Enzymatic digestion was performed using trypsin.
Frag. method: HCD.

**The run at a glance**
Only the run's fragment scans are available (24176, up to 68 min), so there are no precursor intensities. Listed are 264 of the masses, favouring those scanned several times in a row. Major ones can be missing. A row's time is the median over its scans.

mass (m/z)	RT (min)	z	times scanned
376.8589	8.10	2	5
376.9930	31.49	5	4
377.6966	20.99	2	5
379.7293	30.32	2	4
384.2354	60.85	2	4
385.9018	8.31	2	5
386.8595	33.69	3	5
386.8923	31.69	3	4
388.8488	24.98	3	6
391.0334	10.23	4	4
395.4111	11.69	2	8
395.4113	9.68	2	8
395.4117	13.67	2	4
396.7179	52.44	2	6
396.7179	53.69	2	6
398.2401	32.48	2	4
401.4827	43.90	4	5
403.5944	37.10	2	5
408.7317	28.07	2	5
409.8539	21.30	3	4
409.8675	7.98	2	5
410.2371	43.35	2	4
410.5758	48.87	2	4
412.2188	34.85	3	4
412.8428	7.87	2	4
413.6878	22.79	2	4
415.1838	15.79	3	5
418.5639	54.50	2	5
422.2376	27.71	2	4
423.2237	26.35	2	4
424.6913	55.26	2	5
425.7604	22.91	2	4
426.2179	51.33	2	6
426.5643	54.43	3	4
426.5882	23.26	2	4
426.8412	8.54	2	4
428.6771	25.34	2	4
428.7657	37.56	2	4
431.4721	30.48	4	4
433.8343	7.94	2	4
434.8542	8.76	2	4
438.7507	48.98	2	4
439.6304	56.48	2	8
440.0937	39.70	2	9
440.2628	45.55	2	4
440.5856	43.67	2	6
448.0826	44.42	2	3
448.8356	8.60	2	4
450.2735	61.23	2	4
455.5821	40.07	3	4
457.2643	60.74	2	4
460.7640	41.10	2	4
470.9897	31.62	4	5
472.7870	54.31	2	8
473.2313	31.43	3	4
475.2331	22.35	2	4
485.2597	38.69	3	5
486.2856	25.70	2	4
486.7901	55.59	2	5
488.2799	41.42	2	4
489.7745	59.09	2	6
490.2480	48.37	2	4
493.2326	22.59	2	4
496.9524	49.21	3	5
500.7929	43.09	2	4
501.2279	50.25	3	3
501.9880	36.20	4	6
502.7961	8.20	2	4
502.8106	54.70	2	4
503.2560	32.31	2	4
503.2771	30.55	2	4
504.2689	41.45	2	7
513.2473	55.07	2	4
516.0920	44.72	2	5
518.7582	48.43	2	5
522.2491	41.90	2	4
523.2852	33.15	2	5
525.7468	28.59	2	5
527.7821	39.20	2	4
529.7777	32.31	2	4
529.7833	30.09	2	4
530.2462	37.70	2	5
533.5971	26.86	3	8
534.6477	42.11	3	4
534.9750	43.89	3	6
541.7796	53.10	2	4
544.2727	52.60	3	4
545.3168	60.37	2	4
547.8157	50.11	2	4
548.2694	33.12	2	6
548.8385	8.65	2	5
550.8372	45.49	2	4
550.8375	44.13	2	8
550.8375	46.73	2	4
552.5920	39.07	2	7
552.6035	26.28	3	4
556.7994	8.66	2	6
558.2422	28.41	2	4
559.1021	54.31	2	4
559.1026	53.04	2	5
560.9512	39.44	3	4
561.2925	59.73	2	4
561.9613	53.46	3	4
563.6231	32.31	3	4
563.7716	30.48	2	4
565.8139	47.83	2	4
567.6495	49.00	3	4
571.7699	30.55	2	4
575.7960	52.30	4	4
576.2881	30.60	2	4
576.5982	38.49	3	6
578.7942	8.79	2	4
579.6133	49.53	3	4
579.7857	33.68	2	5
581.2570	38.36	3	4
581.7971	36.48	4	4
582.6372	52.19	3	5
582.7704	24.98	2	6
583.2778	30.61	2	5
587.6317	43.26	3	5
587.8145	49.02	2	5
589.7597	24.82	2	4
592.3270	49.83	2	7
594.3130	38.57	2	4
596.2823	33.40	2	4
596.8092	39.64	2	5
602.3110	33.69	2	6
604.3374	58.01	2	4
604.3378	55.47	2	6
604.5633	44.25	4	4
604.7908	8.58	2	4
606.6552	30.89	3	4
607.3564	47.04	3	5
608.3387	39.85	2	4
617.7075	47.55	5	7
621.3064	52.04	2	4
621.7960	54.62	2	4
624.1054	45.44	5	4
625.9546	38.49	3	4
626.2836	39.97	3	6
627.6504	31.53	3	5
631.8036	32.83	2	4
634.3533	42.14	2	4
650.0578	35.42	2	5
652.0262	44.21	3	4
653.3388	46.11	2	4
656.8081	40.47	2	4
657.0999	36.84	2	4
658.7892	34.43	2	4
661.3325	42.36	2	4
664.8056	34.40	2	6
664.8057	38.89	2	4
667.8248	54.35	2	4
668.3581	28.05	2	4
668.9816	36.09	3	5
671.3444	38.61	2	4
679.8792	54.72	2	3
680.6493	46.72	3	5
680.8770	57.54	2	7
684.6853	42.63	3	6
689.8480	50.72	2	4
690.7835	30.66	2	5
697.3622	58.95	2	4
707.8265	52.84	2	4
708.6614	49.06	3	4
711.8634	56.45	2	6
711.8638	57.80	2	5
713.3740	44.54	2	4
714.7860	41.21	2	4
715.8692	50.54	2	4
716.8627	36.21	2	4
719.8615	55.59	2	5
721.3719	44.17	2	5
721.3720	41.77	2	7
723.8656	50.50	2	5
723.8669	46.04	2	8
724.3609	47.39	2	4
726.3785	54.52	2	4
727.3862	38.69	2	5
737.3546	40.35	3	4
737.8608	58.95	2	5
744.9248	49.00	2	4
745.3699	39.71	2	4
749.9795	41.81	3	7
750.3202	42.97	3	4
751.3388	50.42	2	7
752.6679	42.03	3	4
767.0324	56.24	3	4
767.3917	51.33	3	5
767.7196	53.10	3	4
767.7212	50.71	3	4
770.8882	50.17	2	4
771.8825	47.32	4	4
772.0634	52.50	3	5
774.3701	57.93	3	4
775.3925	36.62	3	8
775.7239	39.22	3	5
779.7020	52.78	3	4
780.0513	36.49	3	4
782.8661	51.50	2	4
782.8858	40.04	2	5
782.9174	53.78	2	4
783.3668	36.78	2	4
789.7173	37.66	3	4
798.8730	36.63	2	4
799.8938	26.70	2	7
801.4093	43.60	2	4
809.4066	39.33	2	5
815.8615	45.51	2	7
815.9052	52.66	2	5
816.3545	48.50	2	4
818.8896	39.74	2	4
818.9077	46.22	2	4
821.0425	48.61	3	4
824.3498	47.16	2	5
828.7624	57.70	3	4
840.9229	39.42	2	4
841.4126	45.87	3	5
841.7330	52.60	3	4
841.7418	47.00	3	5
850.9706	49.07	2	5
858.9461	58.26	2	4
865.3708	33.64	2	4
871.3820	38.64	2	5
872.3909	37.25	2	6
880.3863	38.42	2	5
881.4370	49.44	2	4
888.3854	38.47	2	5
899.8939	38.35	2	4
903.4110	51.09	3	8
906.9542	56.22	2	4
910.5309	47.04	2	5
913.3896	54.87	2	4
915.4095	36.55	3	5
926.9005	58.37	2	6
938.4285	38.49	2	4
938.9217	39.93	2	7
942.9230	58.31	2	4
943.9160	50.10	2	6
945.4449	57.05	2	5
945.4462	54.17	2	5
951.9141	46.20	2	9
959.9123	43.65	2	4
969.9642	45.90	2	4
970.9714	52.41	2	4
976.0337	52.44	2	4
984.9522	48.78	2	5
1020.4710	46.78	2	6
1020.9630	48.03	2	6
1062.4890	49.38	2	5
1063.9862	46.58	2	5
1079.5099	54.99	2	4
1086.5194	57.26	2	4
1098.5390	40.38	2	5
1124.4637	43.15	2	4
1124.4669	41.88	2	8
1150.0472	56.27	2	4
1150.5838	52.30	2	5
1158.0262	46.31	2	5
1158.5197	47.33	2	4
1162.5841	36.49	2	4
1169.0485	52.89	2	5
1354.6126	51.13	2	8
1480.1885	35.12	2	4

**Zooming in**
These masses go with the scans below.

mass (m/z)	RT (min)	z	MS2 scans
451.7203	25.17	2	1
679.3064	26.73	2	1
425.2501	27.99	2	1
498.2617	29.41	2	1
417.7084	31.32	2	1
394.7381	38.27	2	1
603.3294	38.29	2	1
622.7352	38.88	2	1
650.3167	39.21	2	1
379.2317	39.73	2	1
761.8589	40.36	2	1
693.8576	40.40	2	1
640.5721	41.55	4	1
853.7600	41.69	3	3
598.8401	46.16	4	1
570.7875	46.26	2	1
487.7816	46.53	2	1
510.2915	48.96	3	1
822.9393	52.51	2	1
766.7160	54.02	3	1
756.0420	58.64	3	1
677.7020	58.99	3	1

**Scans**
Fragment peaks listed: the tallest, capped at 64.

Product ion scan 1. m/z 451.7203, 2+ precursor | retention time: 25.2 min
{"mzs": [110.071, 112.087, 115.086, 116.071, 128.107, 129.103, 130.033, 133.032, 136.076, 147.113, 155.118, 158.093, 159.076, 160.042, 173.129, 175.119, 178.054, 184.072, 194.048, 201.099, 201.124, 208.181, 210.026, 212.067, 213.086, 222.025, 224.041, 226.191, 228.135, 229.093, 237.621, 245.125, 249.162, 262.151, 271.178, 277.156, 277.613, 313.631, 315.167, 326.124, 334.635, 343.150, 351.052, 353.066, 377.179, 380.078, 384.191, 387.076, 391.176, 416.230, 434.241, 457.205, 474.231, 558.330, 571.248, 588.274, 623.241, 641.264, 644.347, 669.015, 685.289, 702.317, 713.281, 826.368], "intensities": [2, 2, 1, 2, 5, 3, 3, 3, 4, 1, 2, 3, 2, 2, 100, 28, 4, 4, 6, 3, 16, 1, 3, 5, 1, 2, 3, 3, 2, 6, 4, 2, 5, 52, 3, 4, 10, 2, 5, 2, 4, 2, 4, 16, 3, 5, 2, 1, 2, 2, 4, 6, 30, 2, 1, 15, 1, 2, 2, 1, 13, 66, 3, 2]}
Fragment ions: 175.119 [y1 +R], 262.151 [y2 +S], 377.179 [y3 +D], 474.231 [y4 +P], 237.621 [y4++], 588.274 [y5 +N], 702.317 [y6 +N], 201.124 [b2 +SI], 315.167 [b3 +N], 158.093 [y1-NH3], 245.125 [y2-NH3], 457.205 [y4-NH3], 571.248 [y5-NH3], 685.289 [y6-NH3], 343.150 [y6-NH3++], 173.129 [a2], 201.099 [int(NN-CO)], 213.086 [int(PD)], 228.135 [int(IN)], 229.093 [int(NN)], 112.087 [R-NH3 immonium]
Rank 1: SINNPDSR 99%

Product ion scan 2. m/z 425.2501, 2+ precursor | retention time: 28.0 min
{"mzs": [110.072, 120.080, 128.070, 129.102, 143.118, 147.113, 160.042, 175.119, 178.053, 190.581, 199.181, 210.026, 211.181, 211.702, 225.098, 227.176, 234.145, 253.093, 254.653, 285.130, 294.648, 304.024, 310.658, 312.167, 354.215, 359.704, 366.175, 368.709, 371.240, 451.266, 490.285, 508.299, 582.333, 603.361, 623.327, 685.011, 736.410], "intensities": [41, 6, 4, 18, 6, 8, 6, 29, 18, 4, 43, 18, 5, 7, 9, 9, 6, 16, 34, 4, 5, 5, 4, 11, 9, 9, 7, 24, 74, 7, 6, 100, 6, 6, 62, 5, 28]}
Fragment ions: 175.119 [y1 +R], 371.240 [y3 +PV], 508.299 [y4 +H], 254.653 [y4++], 623.327 [y5 +D], 312.167 [y5++], 736.410 [y6 +L], 368.709 [y6++], 227.176 [b2 +IL], 354.215 [y3-NH3], 490.285 [y4-H2O], 359.704 [y6-H2O++], 199.181 [a2], 225.098 [int(DH-CO)], 253.093 [int(DH)], 366.175 [int(LDH)], 110.072 [H immonium]
Rank 1: ILDHPVR 98%

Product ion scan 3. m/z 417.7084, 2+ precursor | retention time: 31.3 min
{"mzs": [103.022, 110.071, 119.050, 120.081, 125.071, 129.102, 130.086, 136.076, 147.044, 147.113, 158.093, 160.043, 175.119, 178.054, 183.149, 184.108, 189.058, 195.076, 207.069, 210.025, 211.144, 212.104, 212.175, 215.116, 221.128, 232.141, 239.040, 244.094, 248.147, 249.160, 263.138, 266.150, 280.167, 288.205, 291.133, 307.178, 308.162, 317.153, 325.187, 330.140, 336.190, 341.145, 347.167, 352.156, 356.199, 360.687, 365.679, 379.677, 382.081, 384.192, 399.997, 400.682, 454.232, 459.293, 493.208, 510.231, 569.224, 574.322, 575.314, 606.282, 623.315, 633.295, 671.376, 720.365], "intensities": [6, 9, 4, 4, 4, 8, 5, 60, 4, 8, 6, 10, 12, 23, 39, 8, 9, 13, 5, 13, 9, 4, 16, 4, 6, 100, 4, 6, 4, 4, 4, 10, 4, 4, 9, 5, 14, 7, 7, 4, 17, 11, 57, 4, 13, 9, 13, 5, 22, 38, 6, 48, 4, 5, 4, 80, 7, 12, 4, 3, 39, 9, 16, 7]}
Fragment ions: 175.119 [y1 +R], 232.141 [y2 +G], 347.167 [y3 +D], 510.231 [y4 +Y], 623.315 [y5 +I], 720.365 [y6 +P], 360.687 [y6++], 212.104 [b2 +NP], 325.187 [b3 +I], 158.093 [y1-NH3], 215.116 [y2-NH3], 330.140 [y3-NH3], 493.208 [y4-NH3], 606.282 [y5-NH3], 195.076 [b2-NH3], 307.178 [b3-H2O], 308.162 [b3-NH3], 184.108 [a2], 183.149 [int(PI-CO)], 211.144 [int(PI)], 136.076 [Y immonium]
Rank 1: NPIYDGR 99%

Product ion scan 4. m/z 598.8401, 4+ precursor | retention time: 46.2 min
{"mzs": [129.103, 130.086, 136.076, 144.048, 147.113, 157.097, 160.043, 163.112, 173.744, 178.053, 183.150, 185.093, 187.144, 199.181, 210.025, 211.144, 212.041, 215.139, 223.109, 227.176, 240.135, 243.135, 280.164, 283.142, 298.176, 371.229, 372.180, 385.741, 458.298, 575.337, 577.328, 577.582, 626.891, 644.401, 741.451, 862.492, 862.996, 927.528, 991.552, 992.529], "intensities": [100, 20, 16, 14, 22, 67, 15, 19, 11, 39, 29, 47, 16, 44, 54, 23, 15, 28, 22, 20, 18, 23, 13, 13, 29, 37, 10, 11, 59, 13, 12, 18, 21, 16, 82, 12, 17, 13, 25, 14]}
Fragment ions: 147.113 [y1 +K], 458.298 [y4 +PTL], 644.401 [y6 +SV], 741.451 [y7 +P], 371.229 [y7++], 626.891 [y12++], 862.492 [y16++], 575.337 [y16+++], 991.552 [y18++ +EE], 185.093 [b2 +SP], 298.176 [b3 +L], 129.103 [y1-H2O], 130.086 [y1-NH3], 280.164 [b3-H2O], 157.097 [a2], 183.150 [int(PL-CO)], 187.144 [int(TL-CO)], 199.181 [int(LI-CO)], 211.144 [int(PL)], 215.139 [int(TL)], 227.176 [int(LI)], 243.135 [int(IE)], 372.180 [int(IEE)], 862.996 [y16++ 13C]
Rank 1: SPLIEELDDKGVVQKPSVPTLK 90%

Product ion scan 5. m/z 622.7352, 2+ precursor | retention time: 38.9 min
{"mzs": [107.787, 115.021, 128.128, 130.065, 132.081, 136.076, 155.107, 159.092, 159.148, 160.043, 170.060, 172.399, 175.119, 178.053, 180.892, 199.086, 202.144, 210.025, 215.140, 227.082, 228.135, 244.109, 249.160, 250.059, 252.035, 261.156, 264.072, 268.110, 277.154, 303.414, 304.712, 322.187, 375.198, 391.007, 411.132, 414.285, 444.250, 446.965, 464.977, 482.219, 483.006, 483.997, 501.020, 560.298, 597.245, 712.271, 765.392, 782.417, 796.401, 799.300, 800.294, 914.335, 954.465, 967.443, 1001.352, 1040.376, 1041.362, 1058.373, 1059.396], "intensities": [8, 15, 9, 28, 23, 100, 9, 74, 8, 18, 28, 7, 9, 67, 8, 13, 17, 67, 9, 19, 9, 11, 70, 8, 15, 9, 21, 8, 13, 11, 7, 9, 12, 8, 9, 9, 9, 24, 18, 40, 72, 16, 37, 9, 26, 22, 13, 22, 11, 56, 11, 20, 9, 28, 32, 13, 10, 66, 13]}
Fragment ions: 175.119 [y1 +R], 322.187 [y2 +F], 482.219 [y3 +C(+57.02)], 597.245 [y4 +D], 712.271 [y5 +D], 799.300 [y6 +S], 914.335 [y7 +D], 1001.352 [y8 +S], 1058.373 [y9 +G], 244.109 [b2 +WG], 1040.376 [y9-H2O], 1041.362 [y9-NH3], 159.092 [W immonium]
Rank 1: WGSDSDDC(+57.02)FR 99%

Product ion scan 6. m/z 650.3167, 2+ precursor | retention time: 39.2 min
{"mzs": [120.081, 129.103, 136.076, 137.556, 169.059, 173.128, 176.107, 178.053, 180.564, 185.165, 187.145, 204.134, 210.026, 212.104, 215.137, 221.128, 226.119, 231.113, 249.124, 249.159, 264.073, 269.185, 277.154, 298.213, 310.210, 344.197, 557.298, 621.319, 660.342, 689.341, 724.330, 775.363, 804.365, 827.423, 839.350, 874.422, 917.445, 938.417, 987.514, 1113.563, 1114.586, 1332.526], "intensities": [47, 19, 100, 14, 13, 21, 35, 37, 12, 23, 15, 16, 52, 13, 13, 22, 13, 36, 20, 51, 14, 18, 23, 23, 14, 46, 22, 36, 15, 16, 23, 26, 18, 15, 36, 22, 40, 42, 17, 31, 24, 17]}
Fragment ions: 204.134 [y2 +GK], 724.330 [y7], 839.350 [y8 +D], 938.417 [y9 +V], 249.124 [b2 +FT], 129.103 [y1-H2O], 874.422 [y9-CH4SO], 231.113 [b2-H2O], 344.197 [b3-H2O], 221.128 [a2], 120.081 [F immonium]
Rank 1: FTLVDSM(+15.99)TGQGK 90%
Likely co-fragmented peptide: GQPVLDC(+57.02)GSPIR (2+), giving 689.341 [y6], 804.365 [y7], 917.445 [y8], 1113.563 [y10]

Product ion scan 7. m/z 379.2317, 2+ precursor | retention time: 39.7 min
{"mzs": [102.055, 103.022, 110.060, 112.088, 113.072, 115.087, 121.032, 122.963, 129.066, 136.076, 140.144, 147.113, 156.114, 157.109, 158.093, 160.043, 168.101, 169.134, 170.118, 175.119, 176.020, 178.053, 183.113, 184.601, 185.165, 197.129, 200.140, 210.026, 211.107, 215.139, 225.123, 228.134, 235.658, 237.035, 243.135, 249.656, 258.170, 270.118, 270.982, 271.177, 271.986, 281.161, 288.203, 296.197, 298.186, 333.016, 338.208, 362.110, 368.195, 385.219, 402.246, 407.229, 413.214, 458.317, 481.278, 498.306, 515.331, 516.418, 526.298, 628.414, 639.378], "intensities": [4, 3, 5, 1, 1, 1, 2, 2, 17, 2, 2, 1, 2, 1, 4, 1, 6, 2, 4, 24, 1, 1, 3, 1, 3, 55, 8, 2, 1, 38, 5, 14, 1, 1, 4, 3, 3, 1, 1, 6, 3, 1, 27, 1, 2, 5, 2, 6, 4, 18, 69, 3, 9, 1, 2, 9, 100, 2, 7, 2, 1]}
Fragment ions: 175.119 [y1 +R], 288.203 [y2 +I], 515.331 [y5 +GIG], 258.170 [y5++], 628.414 [y6 +I], 243.135 [b2 +EI], 157.109 [y1-H2O], 158.093 [y1-NH3], 271.177 [y2-NH3], 498.306 [y5-NH3], 249.656 [y5-NH3++], 225.123 [b2-H2O], 102.055 [a1], 215.139 [a2], 228.134 [int(GIG)], 112.088 [R-NH3 immonium]
Rank 1: EIGIGIR 40%; else EIIGGIR 30%
These differ by one swap of neighbours.

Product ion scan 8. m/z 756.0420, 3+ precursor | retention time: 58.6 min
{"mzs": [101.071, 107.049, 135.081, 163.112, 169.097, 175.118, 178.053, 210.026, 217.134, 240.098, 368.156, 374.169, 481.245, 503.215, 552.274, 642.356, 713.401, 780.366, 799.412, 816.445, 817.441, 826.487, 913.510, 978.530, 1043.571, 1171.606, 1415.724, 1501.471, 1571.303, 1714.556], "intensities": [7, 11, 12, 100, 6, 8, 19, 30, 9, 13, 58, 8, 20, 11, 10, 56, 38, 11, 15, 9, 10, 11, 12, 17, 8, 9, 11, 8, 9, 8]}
Fragment ions: 175.118 [y1 +R], 642.356 [y5], 713.401 [y6 +A], 826.487 [y7 +L], 913.510 [y8 +S], 1171.606 [y10 +EE], 1415.724 [y12 +PF], 240.098 [b2 +(-17.03)-QQ], 368.156 [b3 +Q], 481.245 [b4 +L], 552.274 [b5 +A], 780.366 [b8 +GNG], 169.097 [int(AP)], 374.169 [int(PFE)], 503.215 [int(PFEE)], 101.071 [Q immonium]
Rank 1: (-17.03)-QQQLAGNGAPFEESLAPLQER 99%

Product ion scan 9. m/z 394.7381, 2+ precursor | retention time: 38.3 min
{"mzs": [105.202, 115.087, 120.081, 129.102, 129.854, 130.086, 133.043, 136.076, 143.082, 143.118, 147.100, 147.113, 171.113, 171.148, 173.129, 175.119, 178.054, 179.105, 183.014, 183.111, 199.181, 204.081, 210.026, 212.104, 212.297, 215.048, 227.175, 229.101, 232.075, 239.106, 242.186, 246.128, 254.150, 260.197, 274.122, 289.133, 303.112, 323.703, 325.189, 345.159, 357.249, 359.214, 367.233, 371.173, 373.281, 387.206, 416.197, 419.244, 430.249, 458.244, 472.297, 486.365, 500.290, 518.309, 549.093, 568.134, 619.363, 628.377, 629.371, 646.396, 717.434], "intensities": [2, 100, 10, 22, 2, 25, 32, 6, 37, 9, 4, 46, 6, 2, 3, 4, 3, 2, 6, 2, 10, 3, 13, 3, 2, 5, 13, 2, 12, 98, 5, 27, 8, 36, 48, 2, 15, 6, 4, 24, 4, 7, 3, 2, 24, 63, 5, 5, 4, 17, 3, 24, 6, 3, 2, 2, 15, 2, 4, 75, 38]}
Fragment ions: 147.113 [y1 +K], 260.197 [y2 +I], 373.281 [y3 +L], 486.365 [y4 +L], 646.396 [y5 +C(+57.02)], 323.703 [y5++], 717.434 [y6 +A], 143.082 [b2 +AA], 303.112 [b3 +C(+57.02)], 416.197 [b4 +L], 129.102 [y1-H2O], 130.086 [y1-NH3], 242.186 [y2-H2O], 629.371 [y5-NH3], 115.087 [a2], 199.181 [int(LL-CO)], 204.081 [int(AC(+57.02)-CO)], 227.175 [int(LL)], 232.075 [int(AC(+57.02))], 246.128 [int(C(+57.02)L-CO)], 274.122 [int(C(+57.02)L)], 345.159 [int(AC(+57.02)L)], 387.206 [int(C(+57.02)LL)], 458.244 [int(AC(+57.02)LL)], 500.290 [int(C(+57.02)LLI)], 133.043 [C(cam) immonium]
Rank 1: AAC(+57.02)LLIK 99%

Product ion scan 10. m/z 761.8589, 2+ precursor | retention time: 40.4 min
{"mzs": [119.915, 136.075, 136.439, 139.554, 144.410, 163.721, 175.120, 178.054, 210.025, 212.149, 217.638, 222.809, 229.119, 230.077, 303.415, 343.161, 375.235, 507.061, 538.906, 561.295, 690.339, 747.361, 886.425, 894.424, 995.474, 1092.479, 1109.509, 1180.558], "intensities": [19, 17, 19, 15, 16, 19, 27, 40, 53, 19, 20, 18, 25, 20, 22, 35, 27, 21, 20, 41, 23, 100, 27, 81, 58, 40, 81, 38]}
Fragment ions: 175.120 [y1 +R], 375.235 [y3 +SL], 561.295 [y5 +GE], 690.339 [y6 +E], 747.361 [y7 +G], 894.424 [y8 +F], 995.474 [y9 +T], 1109.509 [y10 +N], 1180.558 [y11 +A], 229.119 [b2 +LD], 343.161 [b3 +N], 1092.479 [y10-NH3], 230.077 [int(DN)]
Rank 1: LDNANTFGEGESLR 99%

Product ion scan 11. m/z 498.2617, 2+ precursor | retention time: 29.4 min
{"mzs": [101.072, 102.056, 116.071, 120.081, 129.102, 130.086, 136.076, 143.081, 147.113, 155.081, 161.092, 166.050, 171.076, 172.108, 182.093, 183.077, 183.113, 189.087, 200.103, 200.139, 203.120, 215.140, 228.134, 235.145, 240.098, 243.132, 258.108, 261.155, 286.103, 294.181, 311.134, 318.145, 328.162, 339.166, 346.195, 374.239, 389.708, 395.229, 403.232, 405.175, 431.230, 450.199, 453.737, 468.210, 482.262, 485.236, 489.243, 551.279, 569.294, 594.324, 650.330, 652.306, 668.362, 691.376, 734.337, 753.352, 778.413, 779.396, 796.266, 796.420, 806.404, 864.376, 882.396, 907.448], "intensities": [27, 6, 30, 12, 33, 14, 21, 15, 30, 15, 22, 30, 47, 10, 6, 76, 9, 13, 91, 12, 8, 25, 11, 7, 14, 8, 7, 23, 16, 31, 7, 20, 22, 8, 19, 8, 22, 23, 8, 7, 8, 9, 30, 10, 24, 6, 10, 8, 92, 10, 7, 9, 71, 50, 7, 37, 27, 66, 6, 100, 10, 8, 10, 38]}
Fragment ions: 147.113 [y1 +K], 294.181 [y2 +F], 395.229 [y3 +T], 482.262 [y4 +S], 569.294 [y5 +S], 668.362 [y6 +V], 796.420 [y7 +Q], 200.103 [b2 +AQ], 328.162 [b3 +Q], 129.102 [y1-H2O], 130.086 [y1-NH3], 551.279 [y5-H2O], 778.413 [y7-H2O], 779.396 [y7-NH3], 389.708 [y7-H2O++], 907.448 [y8-NH3], 453.737 [y8-H2O++], 182.093 [b2-H2O], 183.077 [b2-NH3], 311.134 [b3-NH3], 172.108 [a2], 161.092 [int(ST-CO)], 171.076 [int(ST-H2O)], 189.087 [int(ST)], 200.139 [int(QV-CO)], 228.134 [int(QV)], 101.072 [Q immonium], 120.081 [F immonium]
Rank 1: AQQVSSTFK 99%

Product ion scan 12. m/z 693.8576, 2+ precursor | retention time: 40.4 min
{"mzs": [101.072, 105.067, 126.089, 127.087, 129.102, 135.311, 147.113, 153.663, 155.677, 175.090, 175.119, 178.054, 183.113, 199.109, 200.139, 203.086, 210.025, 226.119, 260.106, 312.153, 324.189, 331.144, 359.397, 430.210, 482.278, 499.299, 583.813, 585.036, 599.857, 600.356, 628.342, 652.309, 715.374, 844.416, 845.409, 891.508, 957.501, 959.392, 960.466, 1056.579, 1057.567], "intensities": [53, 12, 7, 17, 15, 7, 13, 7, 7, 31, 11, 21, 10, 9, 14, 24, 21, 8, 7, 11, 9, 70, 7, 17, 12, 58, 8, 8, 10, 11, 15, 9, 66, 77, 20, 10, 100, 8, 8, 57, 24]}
Fragment ions: 175.119 [y1 +R], 499.299 [y4 +PQV], 628.342 [y5 +E], 715.374 [y6 +S], 844.416 [y7 +E], 957.501 [y8 +L], 1056.579 [y9 +V], 203.086 [b2 +AM], 331.144 [b3 +Q], 430.210 [b4 +V], 482.278 [y4-NH3], 583.813 [y10-H2O++], 175.090 [a2], 226.119 [int(PQ)], 260.106 [int(MQ)], 101.072 [Q immonium]
Rank 1: AMQVLESEPQVR 99%

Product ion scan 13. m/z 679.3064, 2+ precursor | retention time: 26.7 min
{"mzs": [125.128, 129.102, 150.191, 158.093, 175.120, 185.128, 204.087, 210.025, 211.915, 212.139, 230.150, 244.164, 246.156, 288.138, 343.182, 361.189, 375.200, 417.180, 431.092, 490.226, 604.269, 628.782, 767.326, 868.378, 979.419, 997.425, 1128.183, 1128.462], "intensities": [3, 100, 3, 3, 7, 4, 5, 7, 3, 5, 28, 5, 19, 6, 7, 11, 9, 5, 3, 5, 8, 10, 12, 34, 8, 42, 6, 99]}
Fragment ions: 175.120 [y1 +R], 246.156 [y2 +A], 375.200 [y3 +E], 604.269 [y5 +ND], 767.326 [y6 +Y], 997.425 [y8 +ET], 1128.462 [y9 +M], 628.782 [y10++ +K], 230.150 [b2 +TK], 361.189 [b3 +M], 490.226 [b4 +E], 868.378 [b7 +TYN], 158.093 [y1-NH3], 979.419 [y8-H2O], 212.139 [b2-H2O], 343.182 [b3-H2O]
Rank 1: TKMETYNDEAR 99%

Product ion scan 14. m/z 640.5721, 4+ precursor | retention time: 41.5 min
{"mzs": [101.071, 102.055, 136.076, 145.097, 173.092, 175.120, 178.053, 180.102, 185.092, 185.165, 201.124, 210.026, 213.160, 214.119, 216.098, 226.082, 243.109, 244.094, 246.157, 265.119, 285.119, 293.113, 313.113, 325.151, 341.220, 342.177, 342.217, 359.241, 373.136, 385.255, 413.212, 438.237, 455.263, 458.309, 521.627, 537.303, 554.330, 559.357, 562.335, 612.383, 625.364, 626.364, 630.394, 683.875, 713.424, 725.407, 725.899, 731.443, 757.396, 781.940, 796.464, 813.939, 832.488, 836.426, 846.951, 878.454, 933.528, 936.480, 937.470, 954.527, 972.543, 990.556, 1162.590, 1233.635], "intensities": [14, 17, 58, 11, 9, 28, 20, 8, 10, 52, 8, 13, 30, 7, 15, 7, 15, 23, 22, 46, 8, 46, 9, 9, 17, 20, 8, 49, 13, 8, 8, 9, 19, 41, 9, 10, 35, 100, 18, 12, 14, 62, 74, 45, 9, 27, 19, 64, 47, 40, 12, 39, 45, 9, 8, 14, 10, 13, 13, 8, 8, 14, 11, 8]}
Fragment ions: 175.120 [y1 +R], 246.157 [y2 +A], 359.241 [y3 +L], 458.309 [y4 +V], 559.357 [y5 +T], 630.394 [y6 +A], 731.443 [y7 +T], 832.488 [y8 +T], 933.528 [y9 +T], 990.556 [y10 +G], 1233.635 [y13 +AGD], 213.160 [b2 +LV], 341.220 [b3 +Q], 455.263 [b4 +N], 554.330 [b5 +V], 625.364 [b6 +A], 342.217 [y3-NH3], 612.383 [y6-H2O], 713.424 [y7-H2O], 972.543 [y10-H2O], 438.237 [b4-NH3], 537.303 [b5-NH3], 836.426 [b8-NH3], 936.480 [b9-H2O], 937.470 [b9-NH3], 185.165 [a2], 145.097 [int(TA-CO)], 173.092 [int(TA)], 201.124 [int(TV)], 214.119 [int(NV)], 216.098 [int(NT)], 226.082 [int(NE-H2O)], 243.109 [int(QN)], 244.094 [int(NE)], 342.177 [int(VQN)], 373.136 [int(NEE)], 413.212 [int(QNVA)], 101.071 [Q immonium], 102.055 [E immonium]
Rank 1: LVQNVANNTNEEAGDGTTTATVLAR 99%

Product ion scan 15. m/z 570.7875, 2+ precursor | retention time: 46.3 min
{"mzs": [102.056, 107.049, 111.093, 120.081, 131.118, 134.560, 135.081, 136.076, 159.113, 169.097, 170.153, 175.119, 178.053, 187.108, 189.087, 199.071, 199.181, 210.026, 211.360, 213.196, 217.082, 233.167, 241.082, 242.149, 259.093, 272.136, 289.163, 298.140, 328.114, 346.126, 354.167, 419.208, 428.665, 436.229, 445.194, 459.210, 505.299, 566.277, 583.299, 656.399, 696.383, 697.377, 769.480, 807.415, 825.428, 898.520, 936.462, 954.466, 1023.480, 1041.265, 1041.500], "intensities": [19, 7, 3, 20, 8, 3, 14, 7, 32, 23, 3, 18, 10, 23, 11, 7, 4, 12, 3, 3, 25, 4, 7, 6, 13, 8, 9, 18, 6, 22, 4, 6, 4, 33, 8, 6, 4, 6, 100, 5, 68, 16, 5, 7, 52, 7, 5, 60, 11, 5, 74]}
Fragment ions: 175.119 [y1 +R], 289.163 [y2 +N], 436.229 [y3 +F], 583.299 [y4 +F], 696.383 [y5 +I], 825.428 [y6 +E], 954.466 [y7 +E], 1041.500 [y8 +S], 187.108 [b2 +VS], 445.194 [b4 +EE], 272.136 [y2-NH3], 419.208 [y3-NH3], 566.277 [y4-NH3], 807.415 [y6-H2O], 936.462 [y7-H2O], 1023.480 [y8-H2O], 169.097 [b2-H2O], 298.140 [b3-H2O], 159.113 [a2], 189.087 [int(SE-CO)], 199.071 [int(SE-H2O)], 217.082 [int(SE)], 241.082 [int(EE-H2O)], 259.093 [int(EE)], 328.114 [int(SEE-H2O)], 346.126 [int(SEE)], 459.210 [int(SEEI)], 102.056 [E immonium], 120.081 [F immonium]
Rank 1: VSEEIFFNR 99%

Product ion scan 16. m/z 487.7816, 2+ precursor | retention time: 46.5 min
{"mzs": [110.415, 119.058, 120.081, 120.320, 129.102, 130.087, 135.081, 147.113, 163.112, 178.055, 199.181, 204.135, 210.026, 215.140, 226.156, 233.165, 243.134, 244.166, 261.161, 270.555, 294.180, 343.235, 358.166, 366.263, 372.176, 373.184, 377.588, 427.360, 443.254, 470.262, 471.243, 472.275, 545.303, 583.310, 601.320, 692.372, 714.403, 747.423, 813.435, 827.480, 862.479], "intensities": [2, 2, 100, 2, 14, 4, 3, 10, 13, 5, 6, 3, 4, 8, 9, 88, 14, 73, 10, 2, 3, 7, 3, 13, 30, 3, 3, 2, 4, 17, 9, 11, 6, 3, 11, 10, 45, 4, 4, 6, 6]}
Fragment ions: 147.113 [y1 +K], 244.166 [y2 +P], 343.235 [y3 +V], 472.275 [y4 +E], 601.320 [y5 +E], 714.403 [y6 +L], 827.480 [y7 +I], 261.161 [b2 +FI], 129.102 [y1-H2O], 130.087 [y1-NH3], 226.156 [y2-H2O], 583.310 [y5-H2O], 233.165 [a2], 215.140 [int(LE-CO)], 243.134 [int(LE)], 372.176 [int(LEE)], 471.243 [int(LEEV)], 120.081 [F immonium]
Rank 1: FILEEVPK 99%

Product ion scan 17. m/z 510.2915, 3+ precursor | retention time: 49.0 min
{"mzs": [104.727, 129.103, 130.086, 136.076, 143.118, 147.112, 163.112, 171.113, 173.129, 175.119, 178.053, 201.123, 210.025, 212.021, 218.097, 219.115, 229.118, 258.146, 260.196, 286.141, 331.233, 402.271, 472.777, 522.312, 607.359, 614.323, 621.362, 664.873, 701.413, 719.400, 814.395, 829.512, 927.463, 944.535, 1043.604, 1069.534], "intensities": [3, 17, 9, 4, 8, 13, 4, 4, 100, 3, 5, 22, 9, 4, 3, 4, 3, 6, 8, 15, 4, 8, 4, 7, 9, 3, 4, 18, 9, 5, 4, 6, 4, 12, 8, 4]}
Fragment ions: 147.112 [y1 +K], 260.196 [y2 +L], 331.233 [y3 +A], 402.271 [y4 +A], 701.413 [y7 +DAI], 829.512 [y8 +K], 944.535 [y9 +D], 472.777 [y9++], 1043.604 [y10 +V], 522.312 [y10++], 607.359 [y12++ +GL], 664.873 [y13++ +D], 201.123 [b2 +SL], 129.103 [y1-H2O], 130.086 [y1-NH3], 173.129 [a2], 143.118 [int(GL-CO)], 171.113 [int(GL)], 229.118 [int(LD)], 286.141 [int(LDG)]
Rank 1: SLDGLVDKDAIAALK 99%

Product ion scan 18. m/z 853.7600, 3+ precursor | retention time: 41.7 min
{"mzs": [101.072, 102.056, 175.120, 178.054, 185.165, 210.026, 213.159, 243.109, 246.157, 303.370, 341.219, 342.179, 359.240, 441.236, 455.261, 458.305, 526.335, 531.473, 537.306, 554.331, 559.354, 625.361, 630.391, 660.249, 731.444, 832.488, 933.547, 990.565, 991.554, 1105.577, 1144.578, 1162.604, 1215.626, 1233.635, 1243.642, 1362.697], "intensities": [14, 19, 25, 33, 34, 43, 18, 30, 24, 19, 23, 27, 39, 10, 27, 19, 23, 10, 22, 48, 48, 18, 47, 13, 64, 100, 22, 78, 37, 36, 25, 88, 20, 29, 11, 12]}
The same neutral mass as scan 14, in a different charge state and at about the same time. The peaks in common include that scan's y4, y5, y6, y7, y8, y9, y10 and y13.
Fragment ions: 175.120 [y1 +R], 246.157 [y2 +A], 359.240 [y3 +L], 458.305 [y4 +V], 559.354 [y5 +T], 630.391 [y6 +A], 731.444 [y7 +T], 832.488 [y8 +T], 933.547 [y9 +T], 990.565 [y10 +G], 1105.577 [y11 +D], 1162.604 [y12 +G], 1233.635 [y13 +A], 1362.697 [y14 +E], 213.159 [b2 +LV], 341.219 [b3 +Q], 455.261 [b4 +N], 554.331 [b5 +V], 625.361 [b6 +A], 1144.578 [y12-H2O], 1215.626 [y13-H2O], 537.306 [b5-NH3], 185.165 [a2], 526.335 [a5], 243.109 [int(QN)], 342.179 [int(VQN)], 101.072 [Q immonium], 102.056 [E immonium]
Rank 1: LVQNVANNTNEEAGDGTTTATVLAR 99%

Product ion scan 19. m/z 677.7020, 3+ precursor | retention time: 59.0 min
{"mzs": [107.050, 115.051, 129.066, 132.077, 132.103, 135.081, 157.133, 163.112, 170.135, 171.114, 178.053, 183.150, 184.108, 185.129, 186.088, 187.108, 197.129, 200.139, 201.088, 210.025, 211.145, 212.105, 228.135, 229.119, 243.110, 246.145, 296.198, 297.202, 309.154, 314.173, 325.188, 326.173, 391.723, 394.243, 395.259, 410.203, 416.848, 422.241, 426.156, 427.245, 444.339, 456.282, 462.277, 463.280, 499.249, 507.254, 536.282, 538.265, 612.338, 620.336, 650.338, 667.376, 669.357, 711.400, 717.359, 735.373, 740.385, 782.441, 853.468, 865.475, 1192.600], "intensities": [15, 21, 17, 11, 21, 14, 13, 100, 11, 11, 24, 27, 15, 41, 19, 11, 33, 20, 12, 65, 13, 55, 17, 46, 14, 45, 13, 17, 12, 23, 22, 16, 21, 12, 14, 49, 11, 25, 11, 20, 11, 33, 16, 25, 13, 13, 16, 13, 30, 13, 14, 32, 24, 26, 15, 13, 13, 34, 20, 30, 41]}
Fragment ions: 132.103 [y1 +L], 246.145 [y2 +N], 456.282 [y4 +PL], 667.376 [y6 +PN], 865.475 [y8 +PT], 185.129 [b2 +LA], 314.173 [b3 +E], 612.338 [b7], 711.400 [b8 +V], 782.441 [b9 +A], 853.468 [b10 +A], 228.135 [y2-H2O], 229.119 [y2-NH3], 157.133 [a2], 186.088 [int(GGA)], 243.110 [int(GGQ)], 309.154 [int(PNP)], 325.188 [int(NPL)], 410.203 [int(PTPN)], 422.241 [int(PNPL)], 507.254 [int(PTPNP)], 536.282 [int(PNPLN)], 620.336 [int(PTPNPL)]
Rank 1: LAELGGAVAAAGGQPTPNPLNL 99%

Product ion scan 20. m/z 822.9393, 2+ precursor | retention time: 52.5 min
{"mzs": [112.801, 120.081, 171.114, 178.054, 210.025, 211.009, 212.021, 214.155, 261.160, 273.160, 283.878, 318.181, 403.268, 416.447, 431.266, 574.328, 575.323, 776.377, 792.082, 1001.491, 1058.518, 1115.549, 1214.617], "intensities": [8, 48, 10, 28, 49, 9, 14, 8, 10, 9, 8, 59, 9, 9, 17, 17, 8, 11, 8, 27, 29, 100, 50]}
Fragment ions: 574.328 [y6], 776.377 [y8 +SD], 1001.491 [y10 +PQ], 1058.518 [y11 +G], 1115.549 [y12 +G], 1214.617 [y13 +V], 171.114 [b2 +GL], 318.181 [b3 +F], 431.266 [b4 +I], 403.268 [a4], 261.160 [int(LF)], 120.081 [F immonium]
Rank 1: GLFIVGGPQSDAGLTGR 99%

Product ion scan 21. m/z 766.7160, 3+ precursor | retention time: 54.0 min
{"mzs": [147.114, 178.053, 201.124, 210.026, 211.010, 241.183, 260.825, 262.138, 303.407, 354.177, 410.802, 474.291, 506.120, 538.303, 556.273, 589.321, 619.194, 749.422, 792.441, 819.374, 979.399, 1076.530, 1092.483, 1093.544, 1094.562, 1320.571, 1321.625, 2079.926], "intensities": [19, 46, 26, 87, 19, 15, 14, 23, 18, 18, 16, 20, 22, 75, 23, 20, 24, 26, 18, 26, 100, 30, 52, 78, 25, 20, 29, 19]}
Fragment ions: 147.114 [y1 +K], 262.138 [y2 +D], 474.291 [y4 +LV], 589.321 [y5 +D], 819.374 [y7 +DD], 979.399 [y8 +C(+57.02)], 1092.483 [y9 +I], 538.303 [b6], 792.441 [b8 +PR(+0.98)], 1093.544 [b11 +SVD], 1076.530 [b20++], 354.177 [int(PAGQ)], 506.120 [int(C(+57.02)DDD)], 556.273 [int(PR(+0.98)SVD)]
Rank 1: APAGQLPR(+0.98)SVDIIC(+57.02)DDDLVDK 90%

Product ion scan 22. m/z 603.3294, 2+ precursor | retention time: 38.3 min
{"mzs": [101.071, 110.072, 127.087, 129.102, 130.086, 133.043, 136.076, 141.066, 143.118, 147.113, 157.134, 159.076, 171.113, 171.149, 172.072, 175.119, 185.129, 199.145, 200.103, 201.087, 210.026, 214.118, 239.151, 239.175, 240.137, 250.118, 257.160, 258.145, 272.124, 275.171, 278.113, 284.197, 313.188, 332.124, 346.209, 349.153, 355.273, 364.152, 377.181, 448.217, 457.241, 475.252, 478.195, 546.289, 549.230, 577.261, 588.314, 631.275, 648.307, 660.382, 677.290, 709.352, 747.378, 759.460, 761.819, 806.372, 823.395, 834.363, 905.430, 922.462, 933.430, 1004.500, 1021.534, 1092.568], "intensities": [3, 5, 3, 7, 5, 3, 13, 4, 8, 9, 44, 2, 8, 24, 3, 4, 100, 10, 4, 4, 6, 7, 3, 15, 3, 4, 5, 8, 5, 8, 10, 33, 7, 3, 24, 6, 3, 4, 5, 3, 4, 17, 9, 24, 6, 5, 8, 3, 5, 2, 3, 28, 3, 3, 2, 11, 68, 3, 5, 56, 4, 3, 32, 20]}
Fragment ions: 147.113 [y1 +K], 275.171 [y2 +Q], 346.209 [y3 +A], 475.252 [y4 +E], 546.289 [y5 +A], 709.352 [y6 +Y], 823.395 [y7 +N], 922.462 [y8 +V], 1021.534 [y9 +V], 1092.568 [y10 +A], 185.129 [b2 +IA], 284.197 [b3 +V], 129.102 [y1-H2O], 130.086 [y1-NH3], 257.160 [y2-H2O], 258.145 [y2-NH3], 457.241 [y4-H2O], 806.372 [y7-NH3], 905.430 [y8-NH3], 1004.500 [y9-NH3], 157.134 [a2], 143.118 [int(AV-CO)], 171.113 [int(AV)], 171.149 [int(VV-CO)], 199.145 [int(VV)], 200.103 [int(AQ)], 201.087 [int(AE)], 214.118 [int(VN)], 250.118 [int(NY-CO)], 272.124 [int(AEA)], 278.113 [int(NY)], 313.188 [int(VVN)], 349.153 [int(NYA)], 364.152 [int(YAE)], 377.181 [int(VNY)], 448.217 [int(VNYA)], 478.195 [int(NYAE)], 101.071 [Q immonium], 136.076 [Y immonium]
Rank 1: IAVVNYAEAQK 99%

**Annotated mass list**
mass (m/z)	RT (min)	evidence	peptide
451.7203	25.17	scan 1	SINNPDSR
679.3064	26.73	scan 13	TKMETYNDEAR
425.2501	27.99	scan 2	ILDHPVR
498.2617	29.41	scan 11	AQQVSSTFK
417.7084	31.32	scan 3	NPIYDGR
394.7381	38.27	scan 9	AAC(+57.02)LLIK
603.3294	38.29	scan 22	IAVVNYAEAQK
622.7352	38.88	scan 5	WGSDSDDC(+57.02)FR
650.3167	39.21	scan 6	FTLVDSM(+15.99)TGQGK
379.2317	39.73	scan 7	EIGIGIR (only a guess)
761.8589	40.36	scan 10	LDNANTFGEGESLR
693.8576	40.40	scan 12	AMQVLESEPQVR
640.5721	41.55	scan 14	LVQNVANNTNEEAGDGTTTATVLAR
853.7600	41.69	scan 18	LVQNVANNTNEEAGDGTTTATVLAR
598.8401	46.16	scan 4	SPLIEELDDKGVVQKPSVPTLK
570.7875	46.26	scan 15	VSEEIFFNR
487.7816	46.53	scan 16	FILEEVPK
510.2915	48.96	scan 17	SLDGLVDKDAIAALK
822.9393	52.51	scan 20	GLFIVGGPQSDAGLTGR
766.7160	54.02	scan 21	APAGQLPR(+0.98)SVDIIC(+57.02)DDDLVDK
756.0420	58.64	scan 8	(-17.03)-QQQLAGNGAPFEESLAPLQER
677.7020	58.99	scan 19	LAELGGAVAAAGGQPTPNPLNL